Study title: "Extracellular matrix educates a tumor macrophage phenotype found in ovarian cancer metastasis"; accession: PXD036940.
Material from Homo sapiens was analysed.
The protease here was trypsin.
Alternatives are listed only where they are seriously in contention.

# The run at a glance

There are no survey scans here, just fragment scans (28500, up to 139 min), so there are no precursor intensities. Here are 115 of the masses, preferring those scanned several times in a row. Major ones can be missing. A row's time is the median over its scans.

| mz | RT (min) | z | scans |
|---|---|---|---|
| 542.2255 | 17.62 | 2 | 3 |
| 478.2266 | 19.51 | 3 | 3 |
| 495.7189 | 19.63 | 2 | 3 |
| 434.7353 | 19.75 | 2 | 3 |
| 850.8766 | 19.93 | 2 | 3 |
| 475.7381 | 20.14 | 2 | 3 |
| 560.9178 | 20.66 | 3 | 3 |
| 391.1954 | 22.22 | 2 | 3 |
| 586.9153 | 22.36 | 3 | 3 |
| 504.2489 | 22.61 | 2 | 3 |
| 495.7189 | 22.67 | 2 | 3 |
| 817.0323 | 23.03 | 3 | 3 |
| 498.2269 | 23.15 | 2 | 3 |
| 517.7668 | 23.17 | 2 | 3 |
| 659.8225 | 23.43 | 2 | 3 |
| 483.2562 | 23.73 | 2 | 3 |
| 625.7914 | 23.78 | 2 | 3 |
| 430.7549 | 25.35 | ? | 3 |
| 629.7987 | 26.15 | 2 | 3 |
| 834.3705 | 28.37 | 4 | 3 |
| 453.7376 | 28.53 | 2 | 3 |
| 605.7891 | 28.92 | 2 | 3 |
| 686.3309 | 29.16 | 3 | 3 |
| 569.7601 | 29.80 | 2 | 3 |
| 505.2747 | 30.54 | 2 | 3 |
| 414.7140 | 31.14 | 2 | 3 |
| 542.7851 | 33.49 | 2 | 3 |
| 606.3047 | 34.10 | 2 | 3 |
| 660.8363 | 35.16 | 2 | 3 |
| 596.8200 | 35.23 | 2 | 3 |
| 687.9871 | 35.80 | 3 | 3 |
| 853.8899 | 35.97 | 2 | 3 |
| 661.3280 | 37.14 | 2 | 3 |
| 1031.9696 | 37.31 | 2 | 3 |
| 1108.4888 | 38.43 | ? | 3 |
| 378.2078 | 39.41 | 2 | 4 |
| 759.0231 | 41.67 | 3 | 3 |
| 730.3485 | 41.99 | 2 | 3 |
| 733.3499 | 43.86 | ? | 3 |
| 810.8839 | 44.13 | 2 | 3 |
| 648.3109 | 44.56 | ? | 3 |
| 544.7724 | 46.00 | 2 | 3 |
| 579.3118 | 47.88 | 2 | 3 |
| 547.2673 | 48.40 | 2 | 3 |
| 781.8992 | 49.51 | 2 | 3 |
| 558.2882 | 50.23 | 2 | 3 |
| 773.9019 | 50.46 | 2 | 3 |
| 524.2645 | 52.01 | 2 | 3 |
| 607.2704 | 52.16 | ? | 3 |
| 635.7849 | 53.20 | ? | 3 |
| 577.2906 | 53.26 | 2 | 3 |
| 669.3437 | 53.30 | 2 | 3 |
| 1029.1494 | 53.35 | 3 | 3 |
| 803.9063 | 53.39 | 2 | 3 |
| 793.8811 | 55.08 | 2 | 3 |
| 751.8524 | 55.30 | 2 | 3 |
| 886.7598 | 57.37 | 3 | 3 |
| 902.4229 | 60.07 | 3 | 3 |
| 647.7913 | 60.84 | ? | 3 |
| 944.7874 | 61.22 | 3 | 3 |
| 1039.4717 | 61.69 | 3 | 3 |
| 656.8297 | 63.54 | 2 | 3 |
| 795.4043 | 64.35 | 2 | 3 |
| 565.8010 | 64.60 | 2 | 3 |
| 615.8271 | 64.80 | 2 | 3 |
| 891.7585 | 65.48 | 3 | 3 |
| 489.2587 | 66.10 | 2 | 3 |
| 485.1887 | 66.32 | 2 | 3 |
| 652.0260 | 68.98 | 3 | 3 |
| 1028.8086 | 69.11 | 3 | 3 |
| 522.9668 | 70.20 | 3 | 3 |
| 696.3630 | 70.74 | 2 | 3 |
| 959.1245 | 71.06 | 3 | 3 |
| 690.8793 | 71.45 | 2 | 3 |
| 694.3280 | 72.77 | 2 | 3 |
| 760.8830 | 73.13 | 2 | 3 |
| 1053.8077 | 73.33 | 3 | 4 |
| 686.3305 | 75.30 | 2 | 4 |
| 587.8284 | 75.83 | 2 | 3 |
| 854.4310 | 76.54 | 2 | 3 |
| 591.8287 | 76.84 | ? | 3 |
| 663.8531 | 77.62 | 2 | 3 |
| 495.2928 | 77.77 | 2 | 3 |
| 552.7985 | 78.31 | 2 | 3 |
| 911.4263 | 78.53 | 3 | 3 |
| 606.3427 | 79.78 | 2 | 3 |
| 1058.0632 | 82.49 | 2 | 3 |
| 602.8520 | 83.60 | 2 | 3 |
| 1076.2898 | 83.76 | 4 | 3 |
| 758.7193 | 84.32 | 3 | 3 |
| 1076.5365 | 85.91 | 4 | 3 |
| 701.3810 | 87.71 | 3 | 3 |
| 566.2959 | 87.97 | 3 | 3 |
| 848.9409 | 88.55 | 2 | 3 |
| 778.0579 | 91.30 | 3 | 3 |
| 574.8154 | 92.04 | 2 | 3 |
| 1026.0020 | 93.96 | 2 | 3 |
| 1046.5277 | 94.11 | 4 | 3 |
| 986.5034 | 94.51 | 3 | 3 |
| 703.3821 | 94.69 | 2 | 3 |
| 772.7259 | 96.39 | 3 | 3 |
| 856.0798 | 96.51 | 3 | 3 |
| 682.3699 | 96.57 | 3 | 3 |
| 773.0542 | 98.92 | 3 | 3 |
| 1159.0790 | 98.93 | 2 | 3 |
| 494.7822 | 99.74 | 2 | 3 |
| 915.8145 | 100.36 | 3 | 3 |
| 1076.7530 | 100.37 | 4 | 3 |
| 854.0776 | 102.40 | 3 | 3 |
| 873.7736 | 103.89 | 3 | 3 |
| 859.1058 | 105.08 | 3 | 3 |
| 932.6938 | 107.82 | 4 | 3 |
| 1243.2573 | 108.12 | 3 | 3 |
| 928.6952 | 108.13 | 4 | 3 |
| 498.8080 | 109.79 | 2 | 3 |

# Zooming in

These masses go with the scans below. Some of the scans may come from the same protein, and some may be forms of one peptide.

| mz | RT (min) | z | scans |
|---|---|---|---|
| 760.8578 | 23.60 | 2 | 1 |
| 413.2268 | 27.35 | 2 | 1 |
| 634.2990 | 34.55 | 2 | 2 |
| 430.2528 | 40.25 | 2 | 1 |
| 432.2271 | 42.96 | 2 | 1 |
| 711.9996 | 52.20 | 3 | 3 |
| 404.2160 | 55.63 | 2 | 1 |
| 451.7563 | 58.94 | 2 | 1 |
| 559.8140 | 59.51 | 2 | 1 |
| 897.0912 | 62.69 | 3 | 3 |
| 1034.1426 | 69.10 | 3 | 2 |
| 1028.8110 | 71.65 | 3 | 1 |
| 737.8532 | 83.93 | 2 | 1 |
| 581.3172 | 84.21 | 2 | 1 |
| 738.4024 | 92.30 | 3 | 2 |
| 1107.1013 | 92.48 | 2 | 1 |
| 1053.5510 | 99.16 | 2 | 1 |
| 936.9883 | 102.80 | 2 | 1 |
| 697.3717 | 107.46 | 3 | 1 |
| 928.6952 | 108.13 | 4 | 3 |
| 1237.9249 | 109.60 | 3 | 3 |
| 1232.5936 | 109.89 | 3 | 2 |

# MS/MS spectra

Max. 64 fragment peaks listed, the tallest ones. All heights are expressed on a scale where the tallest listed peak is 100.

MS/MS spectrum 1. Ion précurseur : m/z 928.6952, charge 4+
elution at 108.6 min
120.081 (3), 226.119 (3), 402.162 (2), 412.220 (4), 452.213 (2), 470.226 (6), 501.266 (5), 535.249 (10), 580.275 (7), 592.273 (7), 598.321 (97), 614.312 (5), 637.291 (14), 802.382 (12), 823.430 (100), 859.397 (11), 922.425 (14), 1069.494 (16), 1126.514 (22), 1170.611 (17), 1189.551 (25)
Identified fragments:
120.081	imm(F)
226.119	internal-PQ
402.162	b5
412.220	y7++
452.213	internal-PPQE
501.266	y4
535.249	internal-PP(+15.99)GP(+15.99)PG
580.275	b7-H2O
598.321	y5
637.291	b8-H2O
823.430	y7
922.425	b11
1170.611	y10
1189.551	b14
Call: TGDAGPVGPP(+15.99)GP(+15.99)PGP(+15.99)P(+15.99)GPPGPPSAGFDFSFLPQPPQEK
Confidence: very low
From: Collagen alpha-1(I) chain (COL1A1, P02452), if the peptide is right

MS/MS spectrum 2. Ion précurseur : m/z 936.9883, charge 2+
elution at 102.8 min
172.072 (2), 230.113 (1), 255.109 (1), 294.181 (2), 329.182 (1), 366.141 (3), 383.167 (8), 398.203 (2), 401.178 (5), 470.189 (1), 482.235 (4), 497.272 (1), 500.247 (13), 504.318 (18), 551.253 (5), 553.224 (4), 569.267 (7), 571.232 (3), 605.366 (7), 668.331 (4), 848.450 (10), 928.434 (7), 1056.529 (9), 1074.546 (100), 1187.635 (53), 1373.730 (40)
Identified fragments:
172.072	b1
230.113	internal-TQ
255.109	b2-H2O
294.181	y2
329.182	internal-TQV
383.167	b3-H2O
401.178	b3
470.189	internal-PEGGE
482.235	b4-H2O
500.247	b4
504.318	y4
569.267	b5-H2O
571.232	internal-PEGGET
605.366	y5
668.331	b6-H2O
848.450	y8
1056.529	y10-H2O
1074.546	y10
1187.635	y11
1373.730	y13
Call: (+43.01)-QTQVSVLPEGGETPLFK
Confidence: high
From: Gelsolin (GSN, P06396)

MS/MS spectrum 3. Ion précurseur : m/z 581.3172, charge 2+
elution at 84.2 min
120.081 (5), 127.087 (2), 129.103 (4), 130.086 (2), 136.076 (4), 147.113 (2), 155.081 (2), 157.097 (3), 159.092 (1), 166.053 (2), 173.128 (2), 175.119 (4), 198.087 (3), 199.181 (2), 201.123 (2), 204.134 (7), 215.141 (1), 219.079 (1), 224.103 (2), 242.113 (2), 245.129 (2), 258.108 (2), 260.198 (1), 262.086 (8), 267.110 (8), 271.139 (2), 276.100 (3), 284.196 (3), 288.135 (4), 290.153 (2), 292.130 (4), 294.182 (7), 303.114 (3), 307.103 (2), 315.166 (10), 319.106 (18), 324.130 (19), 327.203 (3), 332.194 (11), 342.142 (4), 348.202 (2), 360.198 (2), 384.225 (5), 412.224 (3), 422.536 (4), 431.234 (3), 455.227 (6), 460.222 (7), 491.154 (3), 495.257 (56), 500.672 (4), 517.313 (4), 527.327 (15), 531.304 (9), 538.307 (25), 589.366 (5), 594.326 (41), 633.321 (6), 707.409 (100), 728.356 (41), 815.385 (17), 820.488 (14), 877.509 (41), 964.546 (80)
Identified fragments:
129.103	y1-H2O
130.086	y1-NH3
136.076	imm(Y)
147.113	y1
198.087	b2
204.134	y2
224.103	internal-PSG-H2O
242.113	internal-PSG
267.110	b3-H2O
284.196	internal-GLL
292.130	internal-YQ
315.166	y3-NH3
324.130	b4-H2O
332.194	y3
342.142	b4
455.227	b5
495.257	y4
531.304	y10++
594.326	y5
707.409	y6
820.488	y7
877.509	y8
964.546	y9
Call: (+43.01)-GPSGLLVYQGK
Confidence: high
From: NADH-cytochrome b5 reductase 3 (CYB5R3, P00387)

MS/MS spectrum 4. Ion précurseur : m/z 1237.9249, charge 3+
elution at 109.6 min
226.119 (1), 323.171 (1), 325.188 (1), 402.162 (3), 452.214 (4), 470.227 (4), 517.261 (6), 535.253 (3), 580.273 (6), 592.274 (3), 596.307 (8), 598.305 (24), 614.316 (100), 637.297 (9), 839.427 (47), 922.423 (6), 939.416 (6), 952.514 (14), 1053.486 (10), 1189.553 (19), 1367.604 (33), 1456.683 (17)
Identified fragments:
226.119	internal-PQ
323.171	internal-PQP
325.188	internal-AGPV
402.162	b5
517.261	y4
535.253	internal-PP(+15.99)GP(+15.99)PG
580.273	b7-H2O
596.307	y5-H2O
614.316	y5
637.297	b8-H2O
839.427	y7
922.423	b11
952.514	y8
1189.553	b14
1456.683	b17
Call: TGDAGPVGPP(+15.99)GP(+15.99)PGP(+15.99)PGPPGPPSAGFDFSFLPQPP(+15.99)QEK
Confidence: very low
Close rivals: TGDAGPVGPPGP(+15.99)P(+15.99)GP(+15.99)PGPPGPPSAGFDFSFLPQPP(+15.99)QEK (very low)
The site of the modification is ambiguous.
From: Collagen alpha-1(I) chain (COL1A1, P02452), if the peptide is right

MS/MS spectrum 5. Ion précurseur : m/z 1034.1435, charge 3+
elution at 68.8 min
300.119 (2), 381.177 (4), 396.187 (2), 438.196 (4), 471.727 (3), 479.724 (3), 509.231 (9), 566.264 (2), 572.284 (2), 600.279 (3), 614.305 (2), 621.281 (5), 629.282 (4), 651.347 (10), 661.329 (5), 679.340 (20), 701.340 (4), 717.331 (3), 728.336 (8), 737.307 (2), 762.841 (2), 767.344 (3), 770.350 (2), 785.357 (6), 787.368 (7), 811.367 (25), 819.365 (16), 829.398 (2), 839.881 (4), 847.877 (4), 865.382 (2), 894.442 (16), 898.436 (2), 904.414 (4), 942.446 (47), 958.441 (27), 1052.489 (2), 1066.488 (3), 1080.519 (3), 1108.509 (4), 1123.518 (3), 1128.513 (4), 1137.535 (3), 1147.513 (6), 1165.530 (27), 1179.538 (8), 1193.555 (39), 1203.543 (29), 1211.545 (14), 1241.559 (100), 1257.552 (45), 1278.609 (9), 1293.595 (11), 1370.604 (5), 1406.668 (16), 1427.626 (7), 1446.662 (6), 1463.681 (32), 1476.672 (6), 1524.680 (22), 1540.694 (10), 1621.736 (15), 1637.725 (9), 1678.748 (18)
Identified fragments:
300.119	internal-GEP(+15.99)
381.177	internal-P(+15.99)GPP(+15.99)
396.187	internal-P(+15.99)GPQ
438.196	internal-P(+15.99)GPP(+15.99)G
471.727	y10++
600.279	internal-P(+15.99)GPQGF
614.305	y6
621.281	y13++
651.347	a8
661.329	b8-H2O
679.340	b8
701.340	y7
762.841	y16++
819.365	y17++
829.398	y9
847.877	y18++
942.446	y10
1128.513	y12
1211.545	y25++
1241.559	y13
1278.609	b14
1370.604	y14
1406.668	b15
1427.626	y15
1446.662	b16-NH3
1463.681	b16
1524.680	y16
1637.725	y17
Call: GLP(+15.99)GPP(+15.99)GAP(+15.99)GPQGFQGP(+15.99)PGEP(+15.99)GEP(+15.99)GASGPMGPR
Confidence: very low
From: Collagen alpha-1(I) chain (COL1A1, P02452), if the peptide is right

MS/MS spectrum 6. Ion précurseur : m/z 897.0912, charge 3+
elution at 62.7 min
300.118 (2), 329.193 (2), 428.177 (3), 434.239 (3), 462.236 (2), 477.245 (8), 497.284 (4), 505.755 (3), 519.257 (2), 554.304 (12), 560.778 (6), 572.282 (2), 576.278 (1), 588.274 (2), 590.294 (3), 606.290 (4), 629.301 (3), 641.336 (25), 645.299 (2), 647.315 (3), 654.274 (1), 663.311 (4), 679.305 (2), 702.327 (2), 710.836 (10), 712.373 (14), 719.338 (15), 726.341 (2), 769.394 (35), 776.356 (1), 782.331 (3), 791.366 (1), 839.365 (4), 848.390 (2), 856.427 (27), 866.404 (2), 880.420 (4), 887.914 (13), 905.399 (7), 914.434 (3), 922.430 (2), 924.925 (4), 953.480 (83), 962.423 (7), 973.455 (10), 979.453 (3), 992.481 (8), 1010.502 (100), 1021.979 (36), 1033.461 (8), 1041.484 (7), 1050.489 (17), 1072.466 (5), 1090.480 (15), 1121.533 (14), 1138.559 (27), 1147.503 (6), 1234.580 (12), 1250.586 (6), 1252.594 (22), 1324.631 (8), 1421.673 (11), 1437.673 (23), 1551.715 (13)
Identified fragments:
300.118	internal-P(+15.99)GE
329.193	y3
428.177	internal-P(+15.99)GEQ
434.239	a5
462.236	b5
477.245	y11++
497.284	y5
505.755	y12++
519.257	internal-PPGPP(+15.99)G
554.304	y6
560.778	y13-H2O++
572.282	b6-H2O
590.294	b6
629.301	b7-H2O
641.336	y7
647.315	b7
712.373	y8
719.338	y16++
769.394	y9
791.366	y18++
856.427	y10
924.925	y21++
953.480	y11
973.455	y22++
1010.502	y12
1021.979	y23++
1041.484	y24-H2O++
1050.489	y24++
1121.533	y13-NH3
1138.559	y13
1234.580	b14-H2O
1250.586	y14-NH3
1252.594	b14
1324.631	y15
1437.673	y16
1551.715	b17
Call: GFSGLQGPPGPP(+15.99)GSP(+15.99)GEQGPSGASGPAGPR
Confidence: low
Close rivals: GFSGLQGPP(+15.99)GPPGSP(+15.99)GEQGPSGASGPAGPR (very low)
The site of the modification is ambiguous.
From: Collagen alpha-1(I) chain (COL1A1, P02452), if the peptide is right

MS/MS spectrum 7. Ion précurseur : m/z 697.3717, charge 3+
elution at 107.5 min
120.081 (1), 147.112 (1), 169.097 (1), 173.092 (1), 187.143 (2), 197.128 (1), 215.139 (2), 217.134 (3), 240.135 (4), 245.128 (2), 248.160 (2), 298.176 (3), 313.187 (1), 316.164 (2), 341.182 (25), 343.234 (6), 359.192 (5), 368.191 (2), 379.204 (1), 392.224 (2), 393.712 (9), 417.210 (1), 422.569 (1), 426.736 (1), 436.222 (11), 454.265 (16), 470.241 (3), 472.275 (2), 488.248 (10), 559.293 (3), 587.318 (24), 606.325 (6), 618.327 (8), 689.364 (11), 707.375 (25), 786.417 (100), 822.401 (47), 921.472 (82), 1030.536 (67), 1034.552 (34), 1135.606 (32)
Identified fragments:
120.081	imm(F)
147.112	y1
169.097	internal-PA
173.092	b2
187.143	internal-LT-CO
197.128	internal-PV
215.139	internal-LT
217.134	internal-PF-CO
245.128	internal-PF
313.187	a4
316.164	internal-PAF
341.182	b4
343.234	y3
393.712	y8++
417.210	internal-TPAF
470.241	b5-H2O
488.248	b5
559.293	y11++
587.318	internal-PAFTAV
618.327	y6
689.364	y7
707.375	y14-NH3++
786.417	y8
1030.536	y10
Call: ATPAFTAVLTSPFPASGMPVK
Confidence: very high
From: Collagen alpha-2(VIII) chain (COL8A2, P25067)

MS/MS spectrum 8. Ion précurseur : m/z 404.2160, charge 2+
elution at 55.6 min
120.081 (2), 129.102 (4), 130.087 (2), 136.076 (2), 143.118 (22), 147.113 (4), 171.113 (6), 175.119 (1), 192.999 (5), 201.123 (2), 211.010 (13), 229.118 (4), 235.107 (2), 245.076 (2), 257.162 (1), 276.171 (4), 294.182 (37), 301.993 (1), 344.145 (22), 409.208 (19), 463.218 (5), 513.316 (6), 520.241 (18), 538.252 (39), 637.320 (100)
Identified fragments:
120.081	imm(F)
129.102	y1-H2O
130.087	y1-NH3
143.118	a2
147.113	y1
171.113	b2
201.123	internal-VE-CO
229.118	internal-VE
245.076	internal-ED
276.171	y2-H2O
294.182	y2
344.145	internal-VED
409.208	y3
520.241	y4-H2O
538.252	y4
637.320	y5
Call: GLVEDFK
Confidence: very high
From: Keratin, type II cytoskeletal 8 (KRT8, P05787) (or a close relative)

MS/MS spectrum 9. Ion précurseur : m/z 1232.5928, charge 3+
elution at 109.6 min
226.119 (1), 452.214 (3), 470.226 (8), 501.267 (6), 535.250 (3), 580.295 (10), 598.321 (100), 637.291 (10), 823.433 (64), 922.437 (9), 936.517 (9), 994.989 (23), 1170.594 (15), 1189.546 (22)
Identified fragments:
226.119	internal-PQ
452.214	internal-PPQE
501.267	y4
535.250	internal-PP(+15.99)GP(+15.99)PG
598.321	y5
637.291	b8-H2O
823.433	y7
922.437	b11
936.517	y8
994.989	y18++
1189.546	b14
Call: TGDAGPVGPP(+15.99)GP(+15.99)PGP(+15.99)PGPPGPPSAGFDFSFLPQPPQEK
Confidence: very low
Close rivals: TGDAGP(+15.99)VGPPGPP(+15.99)GP(+15.99)PGPPGPPSAGFDFSFLPQPPQEK (very low); TGDAGP(+15.99)VGPPGP(+15.99)PGPP(+15.99)GPPGPPSAGFDFSFLPQPPQEK (very low); TGDAGP(+15.99)VGPPGP(+15.99)PGPPGPP(+15.99)GPPSAGFDFSFLPQPPQEK (very low)
The site of the modification is ambiguous.
From: Collagen alpha-1(I) chain (COL1A1, P02452), if the peptide is right

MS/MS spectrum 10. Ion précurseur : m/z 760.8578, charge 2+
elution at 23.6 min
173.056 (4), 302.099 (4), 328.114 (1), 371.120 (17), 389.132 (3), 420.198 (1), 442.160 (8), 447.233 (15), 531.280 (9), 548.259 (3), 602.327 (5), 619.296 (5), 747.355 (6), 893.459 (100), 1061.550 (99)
Identified fragments:
173.056	b1
302.099	b2
371.120	b3-H2O
389.132	b3
420.198	internal-PGHQ
442.160	b4-H2O
447.233	y8++
531.280	y10++
548.259	internal-PGHQQ
602.327	y5
619.296	internal-PGHQQA
893.459	y8
1061.550	y10
Call: (+43.01)-EESAPAPGHQQAQK
Confidence: low
From: Perilipin-1 (PLIN1, O60240), if the peptide is right

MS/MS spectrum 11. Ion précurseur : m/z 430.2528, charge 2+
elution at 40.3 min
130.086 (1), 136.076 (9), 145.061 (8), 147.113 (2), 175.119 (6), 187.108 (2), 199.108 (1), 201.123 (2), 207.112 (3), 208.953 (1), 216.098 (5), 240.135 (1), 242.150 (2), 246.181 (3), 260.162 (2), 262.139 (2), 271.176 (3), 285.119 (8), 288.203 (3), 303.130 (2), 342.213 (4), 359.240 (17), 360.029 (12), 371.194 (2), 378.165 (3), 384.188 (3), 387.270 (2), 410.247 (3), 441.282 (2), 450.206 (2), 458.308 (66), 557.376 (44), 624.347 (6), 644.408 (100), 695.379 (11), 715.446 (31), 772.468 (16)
Identified fragments:
145.061	b2
175.119	y1
187.108	internal-SV
216.098	b3
271.176	y2-NH3
285.119	b4-H2O
288.203	y2
303.130	b4
342.213	y3-NH3
359.240	y3
384.188	b5-H2O
441.282	y4-NH3
458.308	y4
557.376	y5
644.408	y6
715.446	y7
772.468	y8
Call: SGASVVAIR
Confidence: very high
From: Heterochromatin protein 1-binding protein 3 (HP1BP3, Q5SSJ5)

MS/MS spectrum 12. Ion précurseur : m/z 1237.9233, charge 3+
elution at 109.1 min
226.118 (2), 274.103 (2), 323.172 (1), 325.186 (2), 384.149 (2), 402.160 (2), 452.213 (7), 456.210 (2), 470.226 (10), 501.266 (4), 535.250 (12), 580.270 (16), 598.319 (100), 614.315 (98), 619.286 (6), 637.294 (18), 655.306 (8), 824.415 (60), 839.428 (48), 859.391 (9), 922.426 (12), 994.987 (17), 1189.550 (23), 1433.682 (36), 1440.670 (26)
Identified fragments:
226.118	internal-QP
274.103	b3
323.172	internal-QPP
325.186	internal-AGPV
384.149	b5-H2O
402.160	b5
452.213	internal-PPQE
501.266	y4
535.250	internal-PP(+15.99)GP(+15.99)PG
580.270	b7-H2O
598.319	y5
637.294	b8-H2O
655.306	b8
839.428	y7
922.426	b11
1189.550	b14
1440.670	b17
Call: TGDAGPVGPP(+15.99)GP(+15.99)PGPPGP(+15.99)PGPPSAGFDFSFLP(+15.99)QPPQEK
Confidence: very low
Close rivals: TGDAGPVGP(+15.99)PGPP(+15.99)GPPGP(+15.99)PGPPSAGFDFSFLP(+15.99)QPPQEK (very low); TGDAGPVGP(+15.99)PGP(+15.99)PGPPGPP(+15.99)GPPSAGFDFSFLP(+15.99)QPPQEK (very low)
The site of the modification is ambiguous.
From: Collagen alpha-1(I) chain (COL1A1, P02452), if the peptide is right

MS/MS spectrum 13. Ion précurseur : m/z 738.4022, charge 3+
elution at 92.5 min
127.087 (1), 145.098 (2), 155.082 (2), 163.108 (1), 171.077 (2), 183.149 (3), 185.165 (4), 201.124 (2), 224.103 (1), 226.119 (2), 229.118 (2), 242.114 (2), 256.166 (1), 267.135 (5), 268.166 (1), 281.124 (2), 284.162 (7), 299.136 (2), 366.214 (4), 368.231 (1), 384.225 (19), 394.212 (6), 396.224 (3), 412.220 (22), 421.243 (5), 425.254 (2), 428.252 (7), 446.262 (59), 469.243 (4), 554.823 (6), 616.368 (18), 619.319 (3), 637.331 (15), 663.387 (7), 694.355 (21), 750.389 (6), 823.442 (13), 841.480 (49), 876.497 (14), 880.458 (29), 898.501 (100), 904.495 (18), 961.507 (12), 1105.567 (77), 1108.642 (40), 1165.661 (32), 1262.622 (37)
Identified fragments:
127.087	a2
155.082	b2
171.077	internal-P(+15.99)G
224.103	b3-H2O
226.119	internal-GPA
242.114	b3
268.166	internal-GPI
281.124	b4-H2O
284.162	internal-GIP(+15.99)
299.136	b4
384.225	a5
394.212	b5-H2O
396.224	internal-LQGP
412.220	b5
421.243	y8++
469.243	internal-P(+15.99)GLQG
554.823	y11++
841.480	y8
880.458	b10
898.501	y9
1105.567	b13
1108.642	y11
1165.661	y12
Call: GPSGIP(+15.99)GLQGPAGPIGP(+15.99)QGLP(+15.99)GLK
Confidence: very low
From: Collagen alpha-2(VIII) chain (COL8A2, P25067), if the peptide is right

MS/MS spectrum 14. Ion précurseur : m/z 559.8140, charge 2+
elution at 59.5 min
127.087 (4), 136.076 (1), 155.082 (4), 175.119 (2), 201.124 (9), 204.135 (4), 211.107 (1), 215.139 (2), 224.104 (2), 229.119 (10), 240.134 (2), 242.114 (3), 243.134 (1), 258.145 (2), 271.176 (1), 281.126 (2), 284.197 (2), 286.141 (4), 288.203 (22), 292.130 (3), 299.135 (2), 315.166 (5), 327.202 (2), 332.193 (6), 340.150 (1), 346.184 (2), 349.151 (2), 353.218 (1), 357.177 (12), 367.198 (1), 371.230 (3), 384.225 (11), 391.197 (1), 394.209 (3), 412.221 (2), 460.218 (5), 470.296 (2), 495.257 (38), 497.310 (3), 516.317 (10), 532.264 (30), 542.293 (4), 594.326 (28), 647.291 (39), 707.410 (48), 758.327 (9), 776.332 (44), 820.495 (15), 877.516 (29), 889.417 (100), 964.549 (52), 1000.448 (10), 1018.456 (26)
Relative to scan 3, this peptide measures about 43.01 Da lighter. Recurring here: scan 3's y2, y3, y4, y5, y6, y7, y8 and y9. Shifted by that mass: that scan's b2 to 155.082, b4 to 299.135, b5 to 412.221.
Identified fragments:
127.087	a2
136.076	imm(Y)
155.082	b2
204.135	y2
224.104	b3-H2O
240.134	internal-SGL-H2O
242.114	b3
258.145	internal-SGL
281.126	b4-H2O
284.197	internal-GLL
299.135	b4
315.166	y3-NH3
332.193	y3
349.151	internal-YQG
371.230	internal-SGLL
384.225	a5
391.197	internal-VYQ
394.209	b5-H2O
412.221	b5
495.257	y4
594.326	y5
707.410	y6
820.495	y7
877.516	y8
964.549	y9
Call: GPSGLLVYQGK
Confidence: very high
From: NADH-cytochrome b5 reductase 3 (CYB5R3, P00387)
Looks chimeric with: VELEDWNGR (2+, m/z 559.27): y1 175.119, b2 229.119, y3 346.184, y4 532.264, y5 647.291, y6 776.332, y7 889.417, y8 1018.456

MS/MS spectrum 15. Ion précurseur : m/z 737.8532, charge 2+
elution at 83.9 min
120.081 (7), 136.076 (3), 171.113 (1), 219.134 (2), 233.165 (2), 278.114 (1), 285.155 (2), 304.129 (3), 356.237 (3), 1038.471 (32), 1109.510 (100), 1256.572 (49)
Identified fragments:
120.081	imm(F)
171.113	b2
219.134	y2
285.155	b3
1038.471	b9
1109.510	b10
1256.572	b11
Call: VANILHDDC(+57.02)AFLS
Confidence: high
From: Endoplasmic reticulum resident protein 44 (ERP44, Q9BS26)

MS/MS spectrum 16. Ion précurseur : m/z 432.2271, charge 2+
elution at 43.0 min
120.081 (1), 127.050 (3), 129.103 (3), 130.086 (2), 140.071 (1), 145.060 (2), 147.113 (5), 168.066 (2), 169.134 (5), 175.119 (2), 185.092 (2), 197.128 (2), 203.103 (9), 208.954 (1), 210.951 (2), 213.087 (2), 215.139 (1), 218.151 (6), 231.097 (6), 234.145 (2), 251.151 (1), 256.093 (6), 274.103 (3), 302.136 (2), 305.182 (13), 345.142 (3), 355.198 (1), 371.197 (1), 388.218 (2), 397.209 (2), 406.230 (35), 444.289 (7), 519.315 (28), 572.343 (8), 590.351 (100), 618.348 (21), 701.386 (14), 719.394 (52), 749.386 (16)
Identified fragments:
129.103	y1-H2O
130.086	y1-NH3
145.060	b1
147.113	y1
197.128	internal-LT-H2O
215.139	internal-LT
218.151	y2
256.093	b2-H2O
274.103	b2
305.182	y3
345.142	b3
388.218	y4-H2O
406.230	y4
519.315	y5
572.343	y6-H2O
590.351	y6
701.386	y7-H2O
719.394	y7
Call: (+43.01)-TEALTSAK
Confidence: moderate
From: Gelsolin (GSN, P06396), if the peptide is right

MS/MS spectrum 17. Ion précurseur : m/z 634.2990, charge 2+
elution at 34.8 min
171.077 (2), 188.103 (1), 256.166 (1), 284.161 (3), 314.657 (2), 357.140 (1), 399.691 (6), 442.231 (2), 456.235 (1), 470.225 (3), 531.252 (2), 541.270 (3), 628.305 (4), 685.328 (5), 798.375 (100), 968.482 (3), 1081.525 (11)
Identified fragments:
171.077	internal-P(+15.99)G
284.161	internal-P(+15.99)GL
314.657	y6++
357.140	b4
399.691	y8++
442.231	a5
456.235	y9++
470.225	b5
531.252	y5
541.270	y11++
628.305	y6
685.328	y7
798.375	y8
968.482	y10
1081.525	y11
Call: GEP(+15.99)GLP(+15.99)GPP(+15.99)GEGR
Confidence: moderate
From: Collagen alpha-2(VIII) chain (COL8A2, P25067), if the peptide is right

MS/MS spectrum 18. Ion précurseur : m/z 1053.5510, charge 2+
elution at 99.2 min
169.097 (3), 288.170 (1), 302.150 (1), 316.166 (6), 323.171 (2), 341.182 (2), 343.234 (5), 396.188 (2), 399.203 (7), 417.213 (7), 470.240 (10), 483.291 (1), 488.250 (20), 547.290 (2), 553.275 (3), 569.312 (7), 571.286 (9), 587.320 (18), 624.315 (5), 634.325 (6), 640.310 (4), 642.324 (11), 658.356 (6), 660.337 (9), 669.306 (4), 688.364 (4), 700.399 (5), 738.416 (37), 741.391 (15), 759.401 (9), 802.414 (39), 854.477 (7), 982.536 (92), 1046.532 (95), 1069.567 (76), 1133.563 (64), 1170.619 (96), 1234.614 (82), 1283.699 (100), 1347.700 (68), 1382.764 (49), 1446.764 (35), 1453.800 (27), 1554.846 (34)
Against scan 7, the neutral mass is about 15.99 Da heavier. Shared peaks include scan 7's b4, b5 and y3. Shifted by that mass: that scan's y6 to 634.325, y8 to 802.414, y10 to 1046.532.
Identified fragments:
169.097	internal-PA
316.166	internal-PAF
323.171	b4-H2O
341.182	b4
343.234	y3
417.213	internal-TPAF
470.240	b5-H2O
483.291	y5-CH4SO
488.250	b5
547.290	y5
571.286	b6-H2O
587.320	internal-PAFTAV
634.325	y6
642.324	b7-H2O
660.337	b7
738.416	y8-CH4SO
741.391	b8-H2O
759.401	b8
802.414	y8
854.477	b9-H2O
982.536	y10-CH4SO
1046.532	y10
1069.567	y11-CH4SO
1133.563	y11
1170.619	y12-CH4SO
1234.614	y12
1283.699	y13-CH4SO
1347.700	y13
1382.764	y14-CH4SO
1446.764	y14
1453.800	y15-CH4SO
1554.846	y16-CH4SO
Call: ATPAFTAVLTSPFPASGM(+15.99)PVK
Confidence: very high
From: Collagen alpha-2(VIII) chain (COL8A2, P25067)

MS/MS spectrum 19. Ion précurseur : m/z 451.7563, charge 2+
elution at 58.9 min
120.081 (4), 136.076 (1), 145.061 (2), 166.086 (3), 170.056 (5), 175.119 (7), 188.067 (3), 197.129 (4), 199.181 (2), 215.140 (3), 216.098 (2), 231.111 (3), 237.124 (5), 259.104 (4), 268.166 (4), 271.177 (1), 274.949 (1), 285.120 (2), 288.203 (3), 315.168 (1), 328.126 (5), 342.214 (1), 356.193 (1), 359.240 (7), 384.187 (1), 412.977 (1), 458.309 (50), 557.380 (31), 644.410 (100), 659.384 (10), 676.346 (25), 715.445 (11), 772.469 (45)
Compared with scan 11, the neutral mass is about 43.01 Da heavier. The peaks in common include scan 11's y1, y2, y3, y4, y5, y6, y7 and y8. Shifted by that mass: that scan's b2 to 188.067, b3 to 259.104.
Identified fragments:
170.056	b2-H2O
175.119	y1
188.067	b2
216.098	internal-GAS
231.111	a3
259.104	b3
271.177	y2-NH3
288.203	y2
315.168	internal-GASV
328.126	b4-H2O
342.214	y3-NH3
359.240	y3
458.309	y4
557.380	y5
644.410	y6
715.445	y7
772.469	y8
Call: (+43.01)-SGASVVAIR
Confidence: high
From: Heterochromatin protein 1-binding protein 3 (HP1BP3, Q5SSJ5)

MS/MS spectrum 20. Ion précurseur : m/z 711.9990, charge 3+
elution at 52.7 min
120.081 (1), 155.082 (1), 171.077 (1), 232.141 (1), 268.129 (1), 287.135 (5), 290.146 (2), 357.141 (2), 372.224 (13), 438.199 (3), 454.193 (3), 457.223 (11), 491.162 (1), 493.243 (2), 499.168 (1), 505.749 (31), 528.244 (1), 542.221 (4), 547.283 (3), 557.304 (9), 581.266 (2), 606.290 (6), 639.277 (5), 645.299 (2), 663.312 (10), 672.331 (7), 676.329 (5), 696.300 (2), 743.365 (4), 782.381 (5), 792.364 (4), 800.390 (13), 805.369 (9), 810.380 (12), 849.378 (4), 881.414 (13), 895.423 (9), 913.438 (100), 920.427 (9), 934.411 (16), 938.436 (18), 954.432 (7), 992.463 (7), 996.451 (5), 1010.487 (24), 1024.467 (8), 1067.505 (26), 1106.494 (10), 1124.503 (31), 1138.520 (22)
Identified fragments:
120.081	imm(F)
155.082	internal-GP
171.077	internal-P(+15.99)G
268.129	internal-P(+15.99)GP
357.141	b4
372.224	y4
438.199	internal-P(+15.99)GPP(+15.99)G
454.193	b5
457.223	y10++
493.243	internal-PP(+15.99)GPAG
505.749	y11++
542.221	internal-P(+15.99)GADGQ
557.304	y6
663.312	y15-NH3++
672.331	y7
743.365	y8
782.381	y9-H2O
800.390	y9
849.378	b10
895.423	y10-H2O
913.438	y10
996.451	b11
1010.487	y11
1067.505	y12
1106.494	b13-H2O
1124.503	b13
Call: GEP(+15.99)GPP(+15.99)GPAGFAGPP(+15.99)GADGQPGAK
Confidence: moderate
From: Collagen alpha-1(I) chain (COL1A1, P02452), if the peptide is right

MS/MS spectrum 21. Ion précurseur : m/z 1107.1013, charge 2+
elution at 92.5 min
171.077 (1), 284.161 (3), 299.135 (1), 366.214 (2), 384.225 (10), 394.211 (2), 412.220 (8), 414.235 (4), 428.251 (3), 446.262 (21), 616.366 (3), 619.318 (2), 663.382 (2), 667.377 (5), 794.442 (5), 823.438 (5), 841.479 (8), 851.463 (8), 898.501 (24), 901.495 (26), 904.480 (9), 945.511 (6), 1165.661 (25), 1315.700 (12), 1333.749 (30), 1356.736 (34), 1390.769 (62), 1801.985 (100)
Identified fragments:
171.077	internal-P(+15.99)G
284.161	internal-GIP(+15.99)
299.135	b4
384.225	a5
394.211	b5-H2O
412.220	b5
667.377	y14++
823.438	b9
841.479	y8
898.501	y9
901.495	y19++
1165.661	y12
1315.700	b15
1333.749	y14
1390.769	y15
1801.985	y19
Call: GPSGIP(+15.99)GLQGPAGPIGP(+15.99)QGLP(+15.99)GLK
Confidence: very low
From: Collagen alpha-2(VIII) chain (COL8A2, P25067), if the peptide is right

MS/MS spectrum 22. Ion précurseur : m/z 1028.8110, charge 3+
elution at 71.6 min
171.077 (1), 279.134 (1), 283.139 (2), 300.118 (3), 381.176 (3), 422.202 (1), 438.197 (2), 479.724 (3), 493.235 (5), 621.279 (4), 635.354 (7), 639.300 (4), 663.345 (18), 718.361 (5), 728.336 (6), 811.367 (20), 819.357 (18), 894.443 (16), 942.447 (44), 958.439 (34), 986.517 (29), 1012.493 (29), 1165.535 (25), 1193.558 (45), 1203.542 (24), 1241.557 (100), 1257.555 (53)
Identified fragments: no assignments
Call: no peptide assigned

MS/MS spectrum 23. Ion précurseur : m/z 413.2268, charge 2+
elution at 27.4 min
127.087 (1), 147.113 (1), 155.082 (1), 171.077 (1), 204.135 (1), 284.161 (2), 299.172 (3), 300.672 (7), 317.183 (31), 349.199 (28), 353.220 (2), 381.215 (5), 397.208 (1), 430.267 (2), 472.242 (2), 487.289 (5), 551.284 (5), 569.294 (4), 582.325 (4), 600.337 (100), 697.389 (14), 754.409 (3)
Identified fragments:
127.087	internal-GP-CO
147.113	y1
155.082	internal-GP
171.077	internal-P(+15.99)G
204.135	y2
284.161	internal-P(+15.99)GL
299.172	y3-H2O
300.672	y6++
317.183	y3
349.199	y7++
381.215	internal-PP(+15.99)GL
397.208	internal-P(+15.99)GLP(+15.99)
430.267	y4
487.289	y5
551.284	internal-PP(+15.99)GLP(+15.99)G
600.337	y6
697.389	y7
754.409	y8
Call: AGPP(+15.99)GLP(+15.99)GK
Confidence: high
From: Collagen alpha-2(VIII) chain (COL8A2, P25067)

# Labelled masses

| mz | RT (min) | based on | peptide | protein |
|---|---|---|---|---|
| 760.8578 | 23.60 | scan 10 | (+43.01)-EESAPAPGHQQAQK (only a guess) | PLIN1, if the peptide is right |
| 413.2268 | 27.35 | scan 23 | AGPP(+15.99)GLP(+15.99)GK | COL8A2 |
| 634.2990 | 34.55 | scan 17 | GEP(+15.99)GLP(+15.99)GPP(+15.99)GEGR (uncertain) | COL8A2, if the peptide is right |
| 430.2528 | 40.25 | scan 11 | SGASVVAIR | HP1BP3 |
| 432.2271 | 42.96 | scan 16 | (+43.01)-TEALTSAK (uncertain) | GSN, if the peptide is right |
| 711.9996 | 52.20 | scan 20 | GEP(+15.99)GPP(+15.99)GPAGFAGPP(+15.99)GADGQPGAK (uncertain) | COL1A1, if the peptide is right |
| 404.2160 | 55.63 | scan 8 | GLVEDFK | KRT8 (or a close relative) |
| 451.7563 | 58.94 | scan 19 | (+43.01)-SGASVVAIR | HP1BP3 |
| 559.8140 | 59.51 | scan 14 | GPSGLLVYQGK | CYB5R3 |
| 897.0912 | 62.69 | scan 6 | GFSGLQGPPGPP(+15.99)GSP(+15.99)GEQGPSGASGPAGPR (uncertain) | COL1A1, if the peptide is right |
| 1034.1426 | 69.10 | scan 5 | GLP(+15.99)GPP(+15.99)GAP(+15.99)GPQGFQGP(+15.99)PGEP(+15.99)GEP(+15.99)GASGPMGPR (only a guess) | COL1A1, if the peptide is right |
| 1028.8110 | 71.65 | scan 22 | unknown | - |
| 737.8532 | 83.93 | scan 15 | VANILHDDC(+57.02)AFLS | ERP44 |
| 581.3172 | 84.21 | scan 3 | (+43.01)-GPSGLLVYQGK | CYB5R3 |
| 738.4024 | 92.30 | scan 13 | GPSGIP(+15.99)GLQGPAGPIGP(+15.99)QGLP(+15.99)GLK (only a guess) | COL8A2, if the peptide is right |
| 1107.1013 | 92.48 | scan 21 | GPSGIP(+15.99)GLQGPAGPIGP(+15.99)QGLP(+15.99)GLK (only a guess) | COL8A2, if the peptide is right |
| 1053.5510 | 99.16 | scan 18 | ATPAFTAVLTSPFPASGM(+15.99)PVK | COL8A2 |
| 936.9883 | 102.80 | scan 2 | (+43.01)-QTQVSVLPEGGETPLFK | GSN |
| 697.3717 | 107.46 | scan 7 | ATPAFTAVLTSPFPASGMPVK | COL8A2 |
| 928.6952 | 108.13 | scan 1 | TGDAGPVGPP(+15.99)GP(+15.99)PGP(+15.99)P(+15.99)GPPGPPSAGFDFSFLPQPPQEK (only a guess) | COL1A1, if the peptide is right |
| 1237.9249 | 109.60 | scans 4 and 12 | TGDAGPVGPP(+15.99)GP(+15.99)PGP(+15.99)PGPPGPPSAGFDFSFLPQPP(+15.99)QEK (only a guess) | COL1A1, if the peptide is right |
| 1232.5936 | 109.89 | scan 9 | TGDAGPVGPP(+15.99)GP(+15.99)PGP(+15.99)PGPPGPPSAGFDFSFLPQPPQEK (only a guess) | COL1A1, if the peptide is right |

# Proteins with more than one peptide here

- Scans 7, 18 and 23: 2 peptides of Collagen alpha-2(VIII) chain (COL8A2, P25067). These scans cover residues 125-133 and 573-593 of its 703 residues. Scans 13, 17 and 21 may belong here too.